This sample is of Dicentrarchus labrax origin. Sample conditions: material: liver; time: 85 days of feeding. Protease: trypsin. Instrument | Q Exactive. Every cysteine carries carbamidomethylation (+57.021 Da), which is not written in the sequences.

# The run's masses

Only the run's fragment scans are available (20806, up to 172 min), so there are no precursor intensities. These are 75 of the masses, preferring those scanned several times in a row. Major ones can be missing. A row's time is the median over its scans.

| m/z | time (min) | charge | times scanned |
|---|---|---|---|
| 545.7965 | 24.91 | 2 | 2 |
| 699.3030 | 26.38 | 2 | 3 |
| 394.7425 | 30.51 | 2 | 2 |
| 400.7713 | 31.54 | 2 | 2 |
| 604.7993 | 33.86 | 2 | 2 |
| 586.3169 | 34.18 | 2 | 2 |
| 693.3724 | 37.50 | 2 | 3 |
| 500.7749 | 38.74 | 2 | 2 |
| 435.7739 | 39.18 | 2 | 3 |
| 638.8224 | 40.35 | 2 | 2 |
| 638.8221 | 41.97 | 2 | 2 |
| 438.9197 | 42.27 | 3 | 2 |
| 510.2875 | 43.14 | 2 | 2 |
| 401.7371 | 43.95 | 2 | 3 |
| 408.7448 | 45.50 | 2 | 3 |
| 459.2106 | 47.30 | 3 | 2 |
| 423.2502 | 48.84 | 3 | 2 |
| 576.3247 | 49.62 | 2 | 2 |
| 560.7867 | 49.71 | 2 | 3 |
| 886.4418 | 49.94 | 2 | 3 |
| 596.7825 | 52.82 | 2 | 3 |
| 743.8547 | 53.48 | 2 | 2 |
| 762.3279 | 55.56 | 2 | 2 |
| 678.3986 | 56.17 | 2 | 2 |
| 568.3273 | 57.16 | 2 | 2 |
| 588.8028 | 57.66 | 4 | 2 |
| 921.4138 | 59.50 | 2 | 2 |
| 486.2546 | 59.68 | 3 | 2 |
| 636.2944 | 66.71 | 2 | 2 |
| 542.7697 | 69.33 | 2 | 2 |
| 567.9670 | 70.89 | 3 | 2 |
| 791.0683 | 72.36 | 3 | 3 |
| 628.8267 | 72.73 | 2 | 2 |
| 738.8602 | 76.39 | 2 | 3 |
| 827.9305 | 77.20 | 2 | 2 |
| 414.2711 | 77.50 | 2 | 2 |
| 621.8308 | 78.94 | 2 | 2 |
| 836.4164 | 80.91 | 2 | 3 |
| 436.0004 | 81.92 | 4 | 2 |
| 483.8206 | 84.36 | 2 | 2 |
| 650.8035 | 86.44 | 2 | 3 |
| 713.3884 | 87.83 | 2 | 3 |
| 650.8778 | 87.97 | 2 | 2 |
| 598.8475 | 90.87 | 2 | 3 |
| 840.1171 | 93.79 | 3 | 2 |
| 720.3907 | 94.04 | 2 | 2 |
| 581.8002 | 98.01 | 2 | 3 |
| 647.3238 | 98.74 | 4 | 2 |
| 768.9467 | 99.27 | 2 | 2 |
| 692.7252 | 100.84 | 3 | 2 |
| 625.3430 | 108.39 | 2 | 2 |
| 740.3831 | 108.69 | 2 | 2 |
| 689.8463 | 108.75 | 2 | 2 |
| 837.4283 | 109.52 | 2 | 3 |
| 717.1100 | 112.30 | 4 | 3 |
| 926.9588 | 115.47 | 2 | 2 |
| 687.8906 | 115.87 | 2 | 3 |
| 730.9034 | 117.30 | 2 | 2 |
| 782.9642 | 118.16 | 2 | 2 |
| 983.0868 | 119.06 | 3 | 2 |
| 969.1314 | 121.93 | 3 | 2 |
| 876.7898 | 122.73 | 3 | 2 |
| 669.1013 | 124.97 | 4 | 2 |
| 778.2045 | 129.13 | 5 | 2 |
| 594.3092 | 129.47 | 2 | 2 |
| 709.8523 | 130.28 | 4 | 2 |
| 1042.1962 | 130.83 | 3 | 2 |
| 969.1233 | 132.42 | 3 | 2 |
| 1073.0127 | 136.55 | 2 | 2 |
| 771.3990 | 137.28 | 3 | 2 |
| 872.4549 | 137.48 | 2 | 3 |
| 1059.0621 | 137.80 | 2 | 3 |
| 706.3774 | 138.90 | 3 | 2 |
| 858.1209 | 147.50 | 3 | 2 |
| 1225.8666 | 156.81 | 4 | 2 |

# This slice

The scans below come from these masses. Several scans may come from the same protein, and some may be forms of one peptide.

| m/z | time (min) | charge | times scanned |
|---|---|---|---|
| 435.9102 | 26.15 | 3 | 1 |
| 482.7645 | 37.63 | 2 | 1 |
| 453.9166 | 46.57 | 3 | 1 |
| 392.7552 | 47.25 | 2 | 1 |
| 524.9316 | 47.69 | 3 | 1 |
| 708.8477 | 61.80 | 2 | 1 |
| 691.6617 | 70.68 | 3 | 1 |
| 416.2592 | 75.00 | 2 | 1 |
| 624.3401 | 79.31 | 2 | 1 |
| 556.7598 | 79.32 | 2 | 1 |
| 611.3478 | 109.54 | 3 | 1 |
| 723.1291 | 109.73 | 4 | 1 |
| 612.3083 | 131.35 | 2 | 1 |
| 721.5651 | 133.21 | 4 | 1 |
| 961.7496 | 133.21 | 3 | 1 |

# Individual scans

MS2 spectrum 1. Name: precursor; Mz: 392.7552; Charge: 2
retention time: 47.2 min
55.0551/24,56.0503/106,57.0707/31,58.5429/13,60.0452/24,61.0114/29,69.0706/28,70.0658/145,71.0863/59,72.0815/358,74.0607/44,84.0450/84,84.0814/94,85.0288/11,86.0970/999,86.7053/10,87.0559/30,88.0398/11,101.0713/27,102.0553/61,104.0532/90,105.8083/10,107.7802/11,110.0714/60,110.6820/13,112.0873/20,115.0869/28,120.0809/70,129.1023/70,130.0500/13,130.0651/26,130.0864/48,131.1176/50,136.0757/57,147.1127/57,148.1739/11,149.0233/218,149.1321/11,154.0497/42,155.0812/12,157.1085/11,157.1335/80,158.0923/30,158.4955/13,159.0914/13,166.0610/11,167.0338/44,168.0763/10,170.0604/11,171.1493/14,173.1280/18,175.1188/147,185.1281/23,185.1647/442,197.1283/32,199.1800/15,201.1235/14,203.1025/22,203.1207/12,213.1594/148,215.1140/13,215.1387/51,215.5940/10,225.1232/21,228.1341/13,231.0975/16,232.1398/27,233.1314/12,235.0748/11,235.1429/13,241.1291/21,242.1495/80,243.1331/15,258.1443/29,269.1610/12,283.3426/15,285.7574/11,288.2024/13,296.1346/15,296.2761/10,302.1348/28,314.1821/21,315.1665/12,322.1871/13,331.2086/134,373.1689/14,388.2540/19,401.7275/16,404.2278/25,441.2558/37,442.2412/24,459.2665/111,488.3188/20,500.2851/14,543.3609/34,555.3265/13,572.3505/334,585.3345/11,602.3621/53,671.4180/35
Interpreted peaks: 72.0815 = V immonium; 84.0450 = Q-NH3 immonium; 86.0970 = L/I immonium; 101.0713 = Q immonium; 112.0873 = R-NH3 immonium; 157.1085 = y1-H2O+; 158.0923 = y1-NH3+; 175.1188 = y1+; 185.1647 = a2+; 213.1594 = b2+; 215.1140 = y2-NH3+; 228.1341 = int QV; 232.1398 = y2+; 242.1495 = int LQ; 314.1821 = y3-NH3+; 331.2086 = y3+; 441.2558 = y4-H2O+; 442.2412 = y4-NH3+; 459.2665 = y4+; 555.3265 = y5-NH3+; 572.3505 = y5+; 671.4180 = y6+
Top candidate: LVLQVGR
ID confidence: 0.50
Other contenders: LVIQVGR [0.50]

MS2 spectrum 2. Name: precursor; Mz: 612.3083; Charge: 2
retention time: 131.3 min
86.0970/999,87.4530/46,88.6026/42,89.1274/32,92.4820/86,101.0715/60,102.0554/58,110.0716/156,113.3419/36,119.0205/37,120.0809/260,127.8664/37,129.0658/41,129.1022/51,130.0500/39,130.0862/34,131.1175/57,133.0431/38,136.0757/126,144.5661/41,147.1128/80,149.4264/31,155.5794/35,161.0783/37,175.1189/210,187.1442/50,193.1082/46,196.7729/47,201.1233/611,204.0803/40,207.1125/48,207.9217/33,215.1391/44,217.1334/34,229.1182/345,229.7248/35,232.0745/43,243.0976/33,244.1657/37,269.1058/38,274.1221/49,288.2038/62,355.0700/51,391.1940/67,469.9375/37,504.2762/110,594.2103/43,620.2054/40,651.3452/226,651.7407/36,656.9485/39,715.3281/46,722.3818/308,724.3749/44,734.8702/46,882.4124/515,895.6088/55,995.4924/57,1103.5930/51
Interpreted peaks: 86.0970 = L/I immonium; 120.0809 = F immonium; 133.0431 = C(cam) immonium; 175.1189 = y1+; 187.1442 = int LT-CO; 201.1233 = a2+; 204.0803 = int CA-CO; 215.1391 = int LT; 229.1182 = b2+; 232.0745 = int CA; 274.1221 = int IC; 391.1940 = y3+; 504.2762 = y4+; 651.3452 = y5+; 722.3818 = y6+; 882.4124 = y7+; 995.4924 = y8+
Top candidate: DLICAFLTDR
ID confidence: 0.99

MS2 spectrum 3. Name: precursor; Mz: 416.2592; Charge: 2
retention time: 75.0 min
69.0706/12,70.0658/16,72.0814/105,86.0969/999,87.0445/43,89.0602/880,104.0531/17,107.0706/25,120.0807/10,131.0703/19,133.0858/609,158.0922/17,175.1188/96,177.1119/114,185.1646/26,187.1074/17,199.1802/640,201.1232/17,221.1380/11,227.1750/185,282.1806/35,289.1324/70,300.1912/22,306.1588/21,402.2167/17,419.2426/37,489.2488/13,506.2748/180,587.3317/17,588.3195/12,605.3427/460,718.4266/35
Interpreted peaks: 72.0814 = V immonium; 86.0969 = L/I immonium; 104.0531 = M immonium; 158.0922 = y1-NH3+; 175.1188 = y1+; 187.1074 = int VS; 199.1802 = a2+; 201.1232 = int SL; 227.1750 = b2+; 282.1806 = int IVS-H2O; 289.1324 = y2-NH3+; 300.1912 = int IVS; 306.1588 = y2+; 402.2167 = y3-NH3+; 419.2426 = y3+; 489.2488 = y4-NH3+; 506.2748 = y4+; 587.3317 = y5-H2O+; 588.3195 = y5-NH3+; 605.3427 = y5+; 718.4266 = y6+
Top candidate: LIVSLMR
ID confidence: 0.98

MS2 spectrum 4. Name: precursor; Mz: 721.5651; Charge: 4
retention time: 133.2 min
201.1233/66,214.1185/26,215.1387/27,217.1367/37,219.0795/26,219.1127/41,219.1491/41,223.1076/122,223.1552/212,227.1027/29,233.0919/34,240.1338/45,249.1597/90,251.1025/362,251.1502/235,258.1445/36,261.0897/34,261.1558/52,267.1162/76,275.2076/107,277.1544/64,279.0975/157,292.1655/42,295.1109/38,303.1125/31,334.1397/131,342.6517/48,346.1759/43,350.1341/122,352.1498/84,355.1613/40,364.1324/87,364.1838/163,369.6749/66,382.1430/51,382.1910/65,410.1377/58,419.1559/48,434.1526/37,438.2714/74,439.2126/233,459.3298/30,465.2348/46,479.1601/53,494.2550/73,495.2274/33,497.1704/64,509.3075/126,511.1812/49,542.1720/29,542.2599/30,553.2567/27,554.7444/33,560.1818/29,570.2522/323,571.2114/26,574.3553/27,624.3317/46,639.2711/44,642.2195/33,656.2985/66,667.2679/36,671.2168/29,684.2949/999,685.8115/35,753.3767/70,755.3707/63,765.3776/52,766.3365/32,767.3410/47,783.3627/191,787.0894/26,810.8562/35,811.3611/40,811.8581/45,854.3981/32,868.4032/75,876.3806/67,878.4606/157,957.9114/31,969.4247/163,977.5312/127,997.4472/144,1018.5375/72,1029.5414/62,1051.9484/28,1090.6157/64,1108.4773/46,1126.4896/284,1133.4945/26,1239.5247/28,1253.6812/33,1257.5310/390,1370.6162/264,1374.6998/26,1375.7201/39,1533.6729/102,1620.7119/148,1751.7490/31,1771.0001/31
Interpreted peaks: 214.1185 = int NV; 219.0795 = int MS; 223.1076 = int SY-CO; 223.1552 = a2+; 233.0919 = int SY-H2O; 249.1597 = int YL-CO; 251.1025 = int SY; 251.1502 = b2+; 261.0897 = int ME; 267.1162 = int YM-CO; 275.2076 = y2+; 277.1544 = int YL; 279.0975 = int DY; 292.1655 = int YK; 295.1109 = int YM; 303.1125 = int GMN; 334.1397 = b6-NH3++; 342.6517 = b6++; 350.1341 = int ADY; 364.1324 = int YMS-H2O; 364.1838 = b3-H2O+; 382.1430 = int YMS; 382.1910 = b3+; 410.1377 = int DYM; 434.1526 = int MGMN; 438.2714 = y3+; 439.2126 = b4+; 495.2274 = int MSYL; 497.1704 = int DYMS; 509.3075 = y4+; 542.2599 = a5+; 554.7444 = y9-H2O++; 570.2522 = b5+; 624.3317 = y5+; 656.2985 = a6+; 667.2679 = b6-NH3+; 684.2949 = b6+; 685.8115 = y11++; 753.3767 = y6+; 755.3707 = a7+; 766.3365 = b7-NH3+; 767.3410 = y12++; 783.3627 = b7+; 810.8562 = y13++; 811.3611 = y13++ isotope; 811.8581 = y13++ 2nd isotope; 854.3981 = b8+; 868.4032 = y7+; 876.3806 = y14++; 957.9114 = y15++; 969.4247 = b9+; 997.4472 = y8+; 1108.4773 = y9-H2O+; 1126.4896 = y9+; 1239.5247 = y10-H2O+; 1257.5310 = y10+; 1370.6162 = y11+; 1533.6729 = y12+; 1620.7119 = y13+; 1751.7490 = y14+
Top candidate: HIMGMNVADYMSYLMEEDEDAYKK
ID confidence: 0.99

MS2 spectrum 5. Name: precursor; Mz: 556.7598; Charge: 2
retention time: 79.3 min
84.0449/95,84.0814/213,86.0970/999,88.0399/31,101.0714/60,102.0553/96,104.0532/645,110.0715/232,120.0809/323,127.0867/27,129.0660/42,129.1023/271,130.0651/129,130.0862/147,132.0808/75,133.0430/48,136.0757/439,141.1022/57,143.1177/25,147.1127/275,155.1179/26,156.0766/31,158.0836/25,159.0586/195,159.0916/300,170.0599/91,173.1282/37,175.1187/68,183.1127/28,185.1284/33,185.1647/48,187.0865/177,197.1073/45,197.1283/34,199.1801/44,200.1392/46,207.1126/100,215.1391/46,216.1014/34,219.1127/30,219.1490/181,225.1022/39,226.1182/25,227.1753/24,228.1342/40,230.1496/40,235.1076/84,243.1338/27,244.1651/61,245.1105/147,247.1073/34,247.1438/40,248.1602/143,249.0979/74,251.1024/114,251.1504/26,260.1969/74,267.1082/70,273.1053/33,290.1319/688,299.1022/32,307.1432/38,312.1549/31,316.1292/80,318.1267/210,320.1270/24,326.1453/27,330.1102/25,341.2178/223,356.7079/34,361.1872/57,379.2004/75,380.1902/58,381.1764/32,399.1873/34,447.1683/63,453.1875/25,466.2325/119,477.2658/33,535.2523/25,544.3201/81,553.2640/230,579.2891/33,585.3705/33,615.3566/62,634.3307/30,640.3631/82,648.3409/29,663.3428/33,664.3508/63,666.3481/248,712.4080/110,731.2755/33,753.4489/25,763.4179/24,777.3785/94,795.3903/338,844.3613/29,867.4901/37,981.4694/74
Interpreted peaks: 84.0449 = E-H2O immonium; 84.0814 = K-NH3 immonium; 86.0970 = L/I immonium; 102.0553 = E immonium; 104.0532 = M immonium; 129.1023 = y1-H2O+; 130.0862 = y1-NH3+; 147.1127 = y1+; 159.0916 = W immonium; 215.1391 = int EI-CO; 230.1496 = y2-H2O+; 243.1338 = int EI; 248.1602 = y2+; 290.1319 = a2+; 316.1292 = int WE; 318.1267 = b2+; 320.1270 = int SMT; 361.1872 = y3-H2O+; 379.2004 = y3+; 447.1683 = b3+; 466.2325 = y4+; 535.2523 = y5-H2O+; 553.2640 = y5+; 648.3409 = y6-H2O+; 666.3481 = y6+; 777.3785 = y7-H2O+; 795.3903 = y7+; 981.4694 = y8+
Top candidate: MWEISSMTK
ID confidence: 0.99

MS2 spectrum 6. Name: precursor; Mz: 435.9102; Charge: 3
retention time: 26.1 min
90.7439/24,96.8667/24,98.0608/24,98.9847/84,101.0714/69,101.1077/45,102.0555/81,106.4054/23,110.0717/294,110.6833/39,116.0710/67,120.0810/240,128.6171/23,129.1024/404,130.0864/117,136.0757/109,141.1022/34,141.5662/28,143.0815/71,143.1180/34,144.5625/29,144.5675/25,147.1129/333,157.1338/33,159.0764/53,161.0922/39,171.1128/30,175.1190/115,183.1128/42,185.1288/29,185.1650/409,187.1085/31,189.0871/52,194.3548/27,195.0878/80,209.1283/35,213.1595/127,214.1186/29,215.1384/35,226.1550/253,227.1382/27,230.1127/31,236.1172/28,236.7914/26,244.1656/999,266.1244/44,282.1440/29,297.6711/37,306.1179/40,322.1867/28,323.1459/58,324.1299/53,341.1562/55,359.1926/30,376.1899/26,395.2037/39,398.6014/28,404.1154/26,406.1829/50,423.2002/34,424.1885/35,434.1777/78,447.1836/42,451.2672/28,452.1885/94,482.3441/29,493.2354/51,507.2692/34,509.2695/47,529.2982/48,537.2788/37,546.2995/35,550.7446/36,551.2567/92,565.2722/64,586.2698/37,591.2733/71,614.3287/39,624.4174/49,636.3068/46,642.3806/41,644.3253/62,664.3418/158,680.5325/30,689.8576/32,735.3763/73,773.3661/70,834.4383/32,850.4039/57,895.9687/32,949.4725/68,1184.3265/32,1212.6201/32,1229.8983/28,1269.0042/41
Interpreted peaks: 101.0714 = Q immonium; 101.1077 = K immonium; 102.0555 = E immonium; 110.0717 = H immonium; 129.1024 = y1-H2O+; 130.0864 = y1-NH3+; 147.1129 = y1+; 185.1650 = a2+; 213.1595 = b2+; 226.1550 = y2-H2O+; 227.1382 = y2-NH3+; 244.1656 = y2+; 306.1179 = int EGH-H2O; 323.1459 = int GHQ; 324.1299 = int EGH; 359.1926 = y3+; 423.2002 = int VEGH; 452.1885 = int EGHQ; 529.2982 = y5+; 642.3806 = y6+; 664.3418 = b6+
Top candidate: IVEGHQIAVDPK
ID confidence: 0.99

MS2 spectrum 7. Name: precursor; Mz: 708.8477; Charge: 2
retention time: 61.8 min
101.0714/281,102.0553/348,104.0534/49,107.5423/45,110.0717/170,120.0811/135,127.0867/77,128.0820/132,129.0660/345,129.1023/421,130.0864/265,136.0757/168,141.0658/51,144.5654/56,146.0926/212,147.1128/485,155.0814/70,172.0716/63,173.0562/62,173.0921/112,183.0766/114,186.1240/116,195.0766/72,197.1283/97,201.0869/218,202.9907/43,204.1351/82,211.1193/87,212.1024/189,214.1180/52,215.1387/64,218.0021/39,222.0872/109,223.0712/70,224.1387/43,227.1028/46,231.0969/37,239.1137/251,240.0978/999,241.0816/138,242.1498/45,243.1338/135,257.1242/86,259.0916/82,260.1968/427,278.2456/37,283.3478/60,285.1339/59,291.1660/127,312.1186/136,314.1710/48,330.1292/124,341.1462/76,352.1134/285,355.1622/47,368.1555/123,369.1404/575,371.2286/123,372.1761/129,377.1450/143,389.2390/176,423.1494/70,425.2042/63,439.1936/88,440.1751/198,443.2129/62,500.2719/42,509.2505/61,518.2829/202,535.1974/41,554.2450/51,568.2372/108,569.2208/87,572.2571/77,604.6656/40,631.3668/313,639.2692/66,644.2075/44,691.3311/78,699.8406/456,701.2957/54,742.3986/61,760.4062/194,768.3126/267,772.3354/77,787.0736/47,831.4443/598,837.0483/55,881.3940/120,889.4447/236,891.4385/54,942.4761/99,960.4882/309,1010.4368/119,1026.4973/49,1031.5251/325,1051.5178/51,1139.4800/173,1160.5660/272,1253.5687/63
Interpreted peaks: 101.0714 = a1+; 102.0553 = E immonium; 129.1023 = y1-H2O+; 130.0864 = y1-NH3+; 147.1128 = y1+; 173.0921 = int EA-CO; 183.0766 = int EA-H2O; 201.0869 = int EA; 215.1387 = int EL-CO; 231.0969 = int EE-CO; 239.1137 = b2-H2O+; 240.0978 = b2-NH3+; 241.0816 = int EE-H2O; 243.1338 = int EL; 257.1242 = b2+; 259.0916 = int EE; 260.1968 = y2+; 312.1186 = int EAE-H2O; 314.1710 = int AEL; 330.1292 = int EAE; 368.1555 = b3-H2O+; 369.1404 = b3-NH3+; 371.2286 = y3-H2O+; 372.1761 = int ELE; 389.2390 = y3+; 439.1936 = b4-H2O+; 440.1751 = b4-NH3+; 443.2129 = int EAEL; 500.2719 = y4-H2O+; 518.2829 = y4+; 568.2372 = b5-H2O+; 569.2208 = b5-NH3+; 631.3668 = y5+; 639.2692 = b6-H2O+; 699.8406 = p-H2O++; 742.3986 = y6-H2O+; 760.4062 = y6+; 768.3126 = b7-H2O+; 831.4443 = y7+; 881.3940 = b8-H2O+; 942.4761 = y8-H2O+; 960.4882 = y8+; 1010.4368 = b9-H2O+; 1031.5251 = y9+; 1139.4800 = b10-H2O+; 1160.5660 = y10+
Top candidate: QQEAEAELEELK
ID confidence: 0.99

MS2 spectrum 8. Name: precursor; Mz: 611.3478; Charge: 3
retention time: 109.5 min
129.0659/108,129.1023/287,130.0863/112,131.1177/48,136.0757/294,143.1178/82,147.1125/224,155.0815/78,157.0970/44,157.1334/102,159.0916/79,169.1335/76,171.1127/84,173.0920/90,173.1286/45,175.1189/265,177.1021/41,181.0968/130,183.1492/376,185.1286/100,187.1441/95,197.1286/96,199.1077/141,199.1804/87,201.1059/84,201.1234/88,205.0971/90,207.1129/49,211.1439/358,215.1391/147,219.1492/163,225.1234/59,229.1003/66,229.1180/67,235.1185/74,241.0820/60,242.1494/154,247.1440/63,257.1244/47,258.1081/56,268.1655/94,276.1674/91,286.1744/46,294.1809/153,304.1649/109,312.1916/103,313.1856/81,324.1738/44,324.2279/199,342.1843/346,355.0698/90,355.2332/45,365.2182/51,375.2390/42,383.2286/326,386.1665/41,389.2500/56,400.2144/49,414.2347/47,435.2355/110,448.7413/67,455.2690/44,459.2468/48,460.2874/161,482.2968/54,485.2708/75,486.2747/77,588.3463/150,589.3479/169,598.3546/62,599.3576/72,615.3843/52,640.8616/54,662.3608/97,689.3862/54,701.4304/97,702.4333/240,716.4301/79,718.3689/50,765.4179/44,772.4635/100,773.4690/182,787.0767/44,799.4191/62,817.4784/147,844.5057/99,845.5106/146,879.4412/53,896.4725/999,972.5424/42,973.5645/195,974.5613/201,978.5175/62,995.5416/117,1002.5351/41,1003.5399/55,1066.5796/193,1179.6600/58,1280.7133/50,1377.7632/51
Interpreted peaks: 136.0757 = Y immonium; 175.1189 = y1+; 201.1059 = a2+; 229.1003 = b2+; 268.1655 = int AVP; 286.1744 = int TIA; 294.1809 = int LPT-H2O; 312.1916 = int LPT; 324.1738 = b3-H2O+; 324.2279 = int PIL; 342.1843 = b3+; 383.2286 = int PTIA; 400.2144 = y6++; 435.2355 = y3+; 448.7413 = y7++; 455.2690 = b4+; 482.2968 = int PTIAV; 640.8616 = y11++; 662.3608 = y5+; 689.3862 = y12++; 799.4191 = y6+; 879.4412 = y7-NH3+; 896.4725 = y7+; 978.5175 = y8-NH3+; 995.5416 = y8+; 1066.5796 = y9+; 1179.6600 = y10+; 1280.7133 = y11+; 1377.7632 = y12+
Top candidate: MPILPTIAVPHNLPYR
ID confidence: 0.99

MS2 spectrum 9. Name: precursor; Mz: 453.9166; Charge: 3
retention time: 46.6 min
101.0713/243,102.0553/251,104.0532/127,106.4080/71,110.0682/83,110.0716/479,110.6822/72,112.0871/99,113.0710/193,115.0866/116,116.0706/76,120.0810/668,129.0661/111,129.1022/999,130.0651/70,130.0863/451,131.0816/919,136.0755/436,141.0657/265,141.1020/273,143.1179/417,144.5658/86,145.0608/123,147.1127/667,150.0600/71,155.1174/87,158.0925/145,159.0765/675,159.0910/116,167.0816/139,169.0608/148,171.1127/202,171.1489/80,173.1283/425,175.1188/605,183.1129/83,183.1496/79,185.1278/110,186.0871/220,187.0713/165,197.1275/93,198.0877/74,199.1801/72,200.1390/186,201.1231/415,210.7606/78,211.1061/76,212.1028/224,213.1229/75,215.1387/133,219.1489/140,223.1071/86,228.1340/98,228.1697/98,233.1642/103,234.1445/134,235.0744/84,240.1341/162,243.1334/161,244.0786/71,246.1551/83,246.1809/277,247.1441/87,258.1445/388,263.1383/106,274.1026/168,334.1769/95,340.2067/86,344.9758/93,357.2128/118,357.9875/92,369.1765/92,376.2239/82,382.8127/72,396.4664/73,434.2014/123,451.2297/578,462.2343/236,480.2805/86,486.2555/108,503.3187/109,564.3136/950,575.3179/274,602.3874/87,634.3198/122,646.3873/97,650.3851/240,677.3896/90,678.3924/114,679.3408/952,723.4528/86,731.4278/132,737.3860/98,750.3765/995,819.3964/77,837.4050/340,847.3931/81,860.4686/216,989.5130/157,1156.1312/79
Interpreted peaks: 102.0553 = E immonium; 129.1022 = y1-H2O+; 130.0863 = y1-NH3+; 147.1127 = y1+; 173.1283 = a2+; 183.1129 = b2-H2O+; 201.1231 = b2+; 228.1697 = y2-H2O+; 240.1341 = b3-H2O+; 246.1809 = y2+; 258.1445 = b3+; 357.2128 = y3-H2O+; 486.2555 = y8-H2O++; 503.3187 = y4+; 602.3874 = y5+; 731.4278 = y6+; 860.4686 = y7+; 989.5130 = y8+
Top candidate: ISGLEEEVKEVK
ID confidence: 0.99
Further peaks fit a co-eluting peptide: ASADLFER, charge 2, m/z 454.73; its peaks: 159.0765 = b2+; 175.1188 = y1+; 451.2297 = y3+; 564.3136 = y4+; 679.3408 = y5+; 750.3765 = y6+; 837.4050 = y7+

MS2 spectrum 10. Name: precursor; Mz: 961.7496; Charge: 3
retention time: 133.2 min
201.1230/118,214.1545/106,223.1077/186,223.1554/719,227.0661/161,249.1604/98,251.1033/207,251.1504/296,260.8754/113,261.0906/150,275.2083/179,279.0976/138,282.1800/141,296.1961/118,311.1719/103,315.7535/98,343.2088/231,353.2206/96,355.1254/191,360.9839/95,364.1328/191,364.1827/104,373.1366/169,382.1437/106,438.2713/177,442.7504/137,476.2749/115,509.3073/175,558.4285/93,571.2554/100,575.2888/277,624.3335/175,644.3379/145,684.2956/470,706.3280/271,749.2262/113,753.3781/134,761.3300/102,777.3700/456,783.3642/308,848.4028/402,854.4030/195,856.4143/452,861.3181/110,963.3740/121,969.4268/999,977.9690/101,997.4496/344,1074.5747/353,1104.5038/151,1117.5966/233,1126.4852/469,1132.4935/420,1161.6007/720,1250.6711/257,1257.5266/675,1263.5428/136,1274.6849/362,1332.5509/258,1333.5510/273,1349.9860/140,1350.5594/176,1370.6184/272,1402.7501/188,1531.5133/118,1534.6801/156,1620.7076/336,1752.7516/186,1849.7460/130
Same neutral mass as scan 4, in a different charge state and at about the same time. Shared peaks include that scan's y4+, y5+, y6+, y8+, y9+, y10+, y11+ and y13+.
Interpreted peaks: 223.1077 = int SY-CO; 223.1554 = a2+; 251.1033 = int SY; 251.1504 = b2+; 261.0906 = int ME; 275.2083 = y2+; 279.0976 = int DY; 364.1328 = int YMS-H2O; 364.1827 = b3-H2O+; 382.1437 = int YMS; 438.2713 = y3+; 509.3073 = y4+; 624.3335 = y5+; 684.2956 = b6+; 753.3781 = y6+; 783.3642 = b7+; 854.4030 = b8+; 969.4268 = b9+; 997.4496 = y8+; 1104.5038 = a10+; 1126.4852 = y9+; 1132.4935 = b10+; 1257.5266 = y10+; 1263.5428 = b11+; 1332.5509 = b12-H2O+; 1333.5510 = b12-NH3+; 1350.5594 = b12+; 1370.6184 = y11+; 1620.7076 = y13+
Top candidate: HIMGMNVADYMSYLMEEDEDAYKK
ID confidence: 0.99

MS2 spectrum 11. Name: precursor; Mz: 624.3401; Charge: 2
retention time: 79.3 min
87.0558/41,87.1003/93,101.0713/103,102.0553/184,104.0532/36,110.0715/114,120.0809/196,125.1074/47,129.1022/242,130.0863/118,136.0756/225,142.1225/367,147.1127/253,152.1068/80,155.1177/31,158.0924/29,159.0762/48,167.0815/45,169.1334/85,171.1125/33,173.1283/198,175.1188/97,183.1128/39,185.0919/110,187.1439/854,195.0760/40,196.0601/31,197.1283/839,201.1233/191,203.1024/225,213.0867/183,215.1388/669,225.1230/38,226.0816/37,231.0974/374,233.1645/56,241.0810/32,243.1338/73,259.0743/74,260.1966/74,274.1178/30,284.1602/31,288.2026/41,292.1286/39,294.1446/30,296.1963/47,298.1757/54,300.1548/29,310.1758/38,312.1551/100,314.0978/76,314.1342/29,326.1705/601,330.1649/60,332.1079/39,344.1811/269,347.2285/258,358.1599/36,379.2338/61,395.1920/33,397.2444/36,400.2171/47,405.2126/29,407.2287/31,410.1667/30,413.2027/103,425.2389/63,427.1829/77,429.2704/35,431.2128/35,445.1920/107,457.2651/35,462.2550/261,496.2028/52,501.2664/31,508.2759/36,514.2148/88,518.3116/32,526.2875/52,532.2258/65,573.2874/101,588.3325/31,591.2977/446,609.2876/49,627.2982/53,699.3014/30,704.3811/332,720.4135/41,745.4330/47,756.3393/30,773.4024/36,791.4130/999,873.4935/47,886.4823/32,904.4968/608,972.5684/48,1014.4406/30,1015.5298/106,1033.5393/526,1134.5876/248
Interpreted peaks: 102.0553 = E immonium; 129.1022 = y1-H2O+; 130.0863 = y1-NH3+; 147.1127 = y1+; 173.1283 = int LS-CO; 183.1128 = int LS-H2O; 187.1439 = a2+; 197.1283 = b2-H2O+; 201.1233 = int LS; 203.1024 = int TE-CO; 213.0867 = int TE-H2O; 215.1388 = b2+; 225.1230 = int EL-H2O; 231.0974 = int TE; 243.1338 = int EL; 260.1966 = y2+; 312.1551 = int ELS-H2O; 314.0978 = int EDS-H2O; 326.1705 = b3-H2O+; 330.1649 = int ELS; 332.1079 = int EDS; 344.1811 = b3+; 347.2285 = y3+; 358.1599 = int IED; 429.2704 = a4+; 431.2128 = int TELS; 445.1920 = int SIED; 457.2651 = b4+; 462.2550 = y4+; 526.2875 = b5-H2O+; 573.2874 = y5-H2O+; 591.2977 = y5+; 704.3811 = y6+; 773.4024 = y7-H2O+; 791.4130 = y7+; 886.4823 = y8-H2O+; 904.4968 = y8+; 1015.5298 = y9-H2O+; 1033.5393 = y9+; 1134.5876 = y10+
Top candidate: ITELSIEDSIK
ID confidence: 0.99

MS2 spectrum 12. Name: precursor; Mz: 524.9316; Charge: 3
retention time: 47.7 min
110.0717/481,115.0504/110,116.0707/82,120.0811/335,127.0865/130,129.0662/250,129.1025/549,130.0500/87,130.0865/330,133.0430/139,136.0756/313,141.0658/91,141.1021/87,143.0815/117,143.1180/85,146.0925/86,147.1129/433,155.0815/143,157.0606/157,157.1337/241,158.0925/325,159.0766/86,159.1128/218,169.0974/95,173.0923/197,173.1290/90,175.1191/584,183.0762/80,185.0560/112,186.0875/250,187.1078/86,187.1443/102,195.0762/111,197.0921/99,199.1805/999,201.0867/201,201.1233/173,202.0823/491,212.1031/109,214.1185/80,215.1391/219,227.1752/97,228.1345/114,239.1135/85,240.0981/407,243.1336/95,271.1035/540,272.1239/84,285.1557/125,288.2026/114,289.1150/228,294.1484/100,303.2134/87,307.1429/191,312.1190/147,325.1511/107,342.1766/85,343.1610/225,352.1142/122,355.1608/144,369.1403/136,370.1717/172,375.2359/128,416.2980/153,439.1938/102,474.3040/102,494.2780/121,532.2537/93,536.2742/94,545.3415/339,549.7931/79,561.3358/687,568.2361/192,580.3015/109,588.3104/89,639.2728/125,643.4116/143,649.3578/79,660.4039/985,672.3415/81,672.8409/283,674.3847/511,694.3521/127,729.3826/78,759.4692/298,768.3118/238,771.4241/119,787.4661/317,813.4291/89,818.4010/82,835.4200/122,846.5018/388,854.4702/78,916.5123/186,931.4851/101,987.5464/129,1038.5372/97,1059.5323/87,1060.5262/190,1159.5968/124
Relative to scan 7, this peptide measures about 156.09 Da heavier. Moved by the same mass: scan 7's y1+ to 303.2134 (y2+ here), y2+ to 416.2980 (y3+ here), y3+ to 545.3415 (y4+ here), y4+ to 674.3847 (y5+ here), y5+ to 787.4661 (y6+ here).
Interpreted peaks: 158.0925 = y1-NH3+; 175.1191 = y1+; 239.1135 = b2-H2O+; 240.0981 = b2-NH3+; 272.1239 = int AEA; 303.2134 = y2+; 369.1403 = b3-NH3+; 416.2980 = y3+; 439.1938 = b4-H2O+; 494.2780 = y8++; 545.3415 = y4+; 549.7931 = y9-H2O++; 568.2361 = b5-H2O+; 639.2728 = b6-H2O+; 674.3847 = y5+; 768.3118 = b7-H2O+; 787.4661 = y6+; 916.5123 = y7+; 987.5464 = y8+
Top candidate: QQEAEAELEELKR
ID confidence: 0.99

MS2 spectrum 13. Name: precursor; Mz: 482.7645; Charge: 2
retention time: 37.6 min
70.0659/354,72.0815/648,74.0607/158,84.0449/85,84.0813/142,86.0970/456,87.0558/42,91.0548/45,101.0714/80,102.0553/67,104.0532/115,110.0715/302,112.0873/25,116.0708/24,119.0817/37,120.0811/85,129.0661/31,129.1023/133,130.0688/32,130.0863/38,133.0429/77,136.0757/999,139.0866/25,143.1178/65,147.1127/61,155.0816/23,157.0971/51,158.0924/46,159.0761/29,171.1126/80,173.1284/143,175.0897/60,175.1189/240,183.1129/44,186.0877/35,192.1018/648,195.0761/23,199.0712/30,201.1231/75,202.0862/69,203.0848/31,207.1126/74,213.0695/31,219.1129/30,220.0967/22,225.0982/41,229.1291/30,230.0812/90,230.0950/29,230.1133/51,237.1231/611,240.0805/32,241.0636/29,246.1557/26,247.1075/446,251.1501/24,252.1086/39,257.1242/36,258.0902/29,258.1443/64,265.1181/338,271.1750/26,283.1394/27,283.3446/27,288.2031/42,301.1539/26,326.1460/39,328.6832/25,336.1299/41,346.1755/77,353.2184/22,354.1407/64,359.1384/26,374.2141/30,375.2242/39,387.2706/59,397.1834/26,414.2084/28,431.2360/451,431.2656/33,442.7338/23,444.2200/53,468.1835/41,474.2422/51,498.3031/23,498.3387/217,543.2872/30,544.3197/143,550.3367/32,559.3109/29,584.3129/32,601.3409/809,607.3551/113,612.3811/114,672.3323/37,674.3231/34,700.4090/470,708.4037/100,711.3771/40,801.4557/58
Interpreted peaks: 72.0815 = V immonium; 74.0607 = T immonium; 84.0449 = Q-NH3 immonium; 86.0970 = L/I immonium; 101.0714 = Q immonium; 112.0873 = R-NH3 immonium; 129.1023 = int VG-CO; 136.0757 = Y immonium; 143.1178 = int GL-CO; 157.0971 = int VG; 158.0924 = y1-NH3+; 171.1126 = int GL; 173.1284 = int TV-CO; 175.1189 = y1+; 183.1129 = int TV-H2O; 186.0877 = int GQ; 201.1231 = int TV; 229.1291 = y2-NH3+; 237.1231 = a2+; 246.1557 = y2+; 247.1075 = b2-H2O+; 257.1242 = int GQA; 258.1443 = int TVG; 265.1181 = b2+; 346.1755 = b3-H2O+; 374.2141 = y3+; 414.2084 = y4-NH3+; 431.2360 = y4+; 544.3197 = y5+; 584.3129 = y6-NH3+; 601.3409 = y6+; 700.4090 = y7+; 801.4557 = y8+
Top candidate: YTVGLGQAR
ID confidence: 0.99

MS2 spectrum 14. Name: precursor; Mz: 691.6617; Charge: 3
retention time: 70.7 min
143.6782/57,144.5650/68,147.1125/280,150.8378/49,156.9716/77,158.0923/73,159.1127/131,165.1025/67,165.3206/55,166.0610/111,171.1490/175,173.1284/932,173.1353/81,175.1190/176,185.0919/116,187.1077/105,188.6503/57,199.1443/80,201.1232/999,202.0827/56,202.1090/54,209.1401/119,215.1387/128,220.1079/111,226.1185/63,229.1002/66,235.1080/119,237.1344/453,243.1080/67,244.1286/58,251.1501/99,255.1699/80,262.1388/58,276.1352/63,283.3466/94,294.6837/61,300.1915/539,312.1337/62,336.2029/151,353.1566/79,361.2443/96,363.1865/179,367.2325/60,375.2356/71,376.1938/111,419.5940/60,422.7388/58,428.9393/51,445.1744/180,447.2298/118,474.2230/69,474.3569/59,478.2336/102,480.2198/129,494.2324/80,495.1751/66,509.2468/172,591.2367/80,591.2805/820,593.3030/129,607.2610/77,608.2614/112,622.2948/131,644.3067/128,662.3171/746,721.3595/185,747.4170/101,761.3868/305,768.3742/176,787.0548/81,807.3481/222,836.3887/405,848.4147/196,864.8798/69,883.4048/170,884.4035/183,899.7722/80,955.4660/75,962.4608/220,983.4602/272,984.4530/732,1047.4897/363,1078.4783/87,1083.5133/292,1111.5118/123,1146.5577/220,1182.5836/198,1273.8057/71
Interpreted peaks: 147.1125 = y1+; 187.1077 = a2+; 244.1286 = y2-H2O+; 262.1388 = y2+; 363.1865 = y3+; 445.1744 = int PMTD; 480.2198 = b4+; 494.2324 = y4+; 591.2805 = y5+; 593.3030 = b5+; 644.3067 = y6-H2O+; 662.3171 = y6+; 721.3595 = b6+; 761.3868 = y7+; 836.3887 = b7+; 848.4147 = y8+; 955.4660 = a8+; 962.4608 = y9+; 983.4602 = b8+; 1083.5133 = a9+; 1111.5118 = b9+
Top candidate: VDQHLQDFQNSVAPMTDK
ID confidence: 0.99

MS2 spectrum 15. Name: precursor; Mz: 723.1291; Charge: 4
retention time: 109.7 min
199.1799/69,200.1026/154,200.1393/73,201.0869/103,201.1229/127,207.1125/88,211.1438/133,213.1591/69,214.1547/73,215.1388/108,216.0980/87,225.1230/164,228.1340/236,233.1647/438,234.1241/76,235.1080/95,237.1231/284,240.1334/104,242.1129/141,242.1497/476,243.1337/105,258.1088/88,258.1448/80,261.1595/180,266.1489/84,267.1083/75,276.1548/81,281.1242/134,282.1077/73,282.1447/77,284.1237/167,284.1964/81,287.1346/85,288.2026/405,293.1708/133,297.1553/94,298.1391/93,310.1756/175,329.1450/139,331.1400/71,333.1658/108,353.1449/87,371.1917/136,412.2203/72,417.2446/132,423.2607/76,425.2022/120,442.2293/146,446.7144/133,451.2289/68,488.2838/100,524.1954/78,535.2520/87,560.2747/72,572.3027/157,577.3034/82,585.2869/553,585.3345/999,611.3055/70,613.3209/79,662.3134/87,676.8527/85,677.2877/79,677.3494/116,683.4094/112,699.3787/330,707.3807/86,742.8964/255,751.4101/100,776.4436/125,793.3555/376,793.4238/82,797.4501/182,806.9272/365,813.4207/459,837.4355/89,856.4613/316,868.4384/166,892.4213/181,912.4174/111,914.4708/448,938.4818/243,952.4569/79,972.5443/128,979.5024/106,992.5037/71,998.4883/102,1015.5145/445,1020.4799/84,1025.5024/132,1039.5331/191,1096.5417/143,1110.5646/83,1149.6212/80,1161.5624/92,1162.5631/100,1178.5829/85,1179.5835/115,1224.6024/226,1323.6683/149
Interpreted peaks: 233.1647 = a2+; 261.1595 = b2+; 288.2026 = y2+; 293.1708 = y5++; 298.1391 = int PAE; 412.2203 = int PLSN; 417.2446 = y3+; 442.2293 = int ELAQ; 451.2289 = int HELA; 488.2838 = y4+; 585.3345 = y5+; 699.3787 = y6+; 707.3807 = b12++; 742.8964 = b13++; 806.9272 = b14++; 813.4207 = y7+; 856.4613 = b15++; 914.4708 = y8+; 979.5024 = b17-H2O++; 998.4883 = y9-NH3+; 1015.5145 = y9+; 1161.5624 = y10-NH3+; 1162.5631 = y10-NH3+ isotope; 1178.5829 = y10+; 1179.5835 = y10+ isotope
Top candidate: FIKPLSNAYHELAQVYTTNNPAELR
ID confidence: 0.99

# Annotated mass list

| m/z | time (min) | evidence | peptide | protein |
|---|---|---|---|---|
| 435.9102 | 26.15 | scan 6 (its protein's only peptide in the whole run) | IVEGHQIAVDPK | Glyoxylate reductase/hydroxypyruvate reductase (A0A8C4DKH2) (rests on one peptide) |
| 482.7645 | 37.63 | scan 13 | YTVGLGQAR | hmgcs1 |
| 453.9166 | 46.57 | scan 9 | ISGLEEEVKEVK | rock2b |
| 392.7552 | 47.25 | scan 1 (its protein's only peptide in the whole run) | LVLQVGR (I or L uncertain) | AIG1-type G domain-containing protein (A0A8C4HA38) (rests on one peptide) |
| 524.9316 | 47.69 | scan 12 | QQEAEAELEELKR | cald1a |
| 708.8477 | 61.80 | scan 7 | QQEAEAELEELK | cald1a |
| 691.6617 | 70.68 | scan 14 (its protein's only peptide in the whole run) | VDQHLQDFQNSVAPMTDK | Apolipoprotein A-IV (A0A8C4DA12) (rests on one peptide) |
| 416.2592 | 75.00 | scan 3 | LIVSLMR | anxa6 |
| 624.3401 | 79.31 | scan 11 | ITELSIEDSIK | anxa6 |
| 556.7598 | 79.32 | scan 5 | MWEISSMTK | anxa6 |
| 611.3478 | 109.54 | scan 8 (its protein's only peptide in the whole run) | MPILPTIAVPHNLPYR | nherf4b (rests on one peptide) |
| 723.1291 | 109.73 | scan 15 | FIKPLSNAYHELAQVYTTNNPAELR | cops3 |
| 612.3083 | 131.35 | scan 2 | DLICAFLTDR | rock2b |
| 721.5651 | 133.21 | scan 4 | HIMGMNVADYMSYLMEEDEDAYKK | rpl5a |
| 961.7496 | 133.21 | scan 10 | HIMGMNVADYMSYLMEEDEDAYKK | rpl5a |

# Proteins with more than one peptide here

- Scans 2 and 9: 2 peptides of Rho-associated protein kinase 2 (rock2b, A0A8C4H4Z3). These scans cover residues 312-321 and 641-652 of its 1507 residues.
- Scans 3, 5 and 11: 3 peptides of Annexin (anxa6, A0A8C4HNU9). These scans cover residues 87-93, 223-233 and 344-352 of its 669 residues.
- Scans 7 and 12: 2 peptides of Non-muscle caldesmon (cald1a, A0A8C4HGR1). These scans cover residues 381-393 of its 625 residues.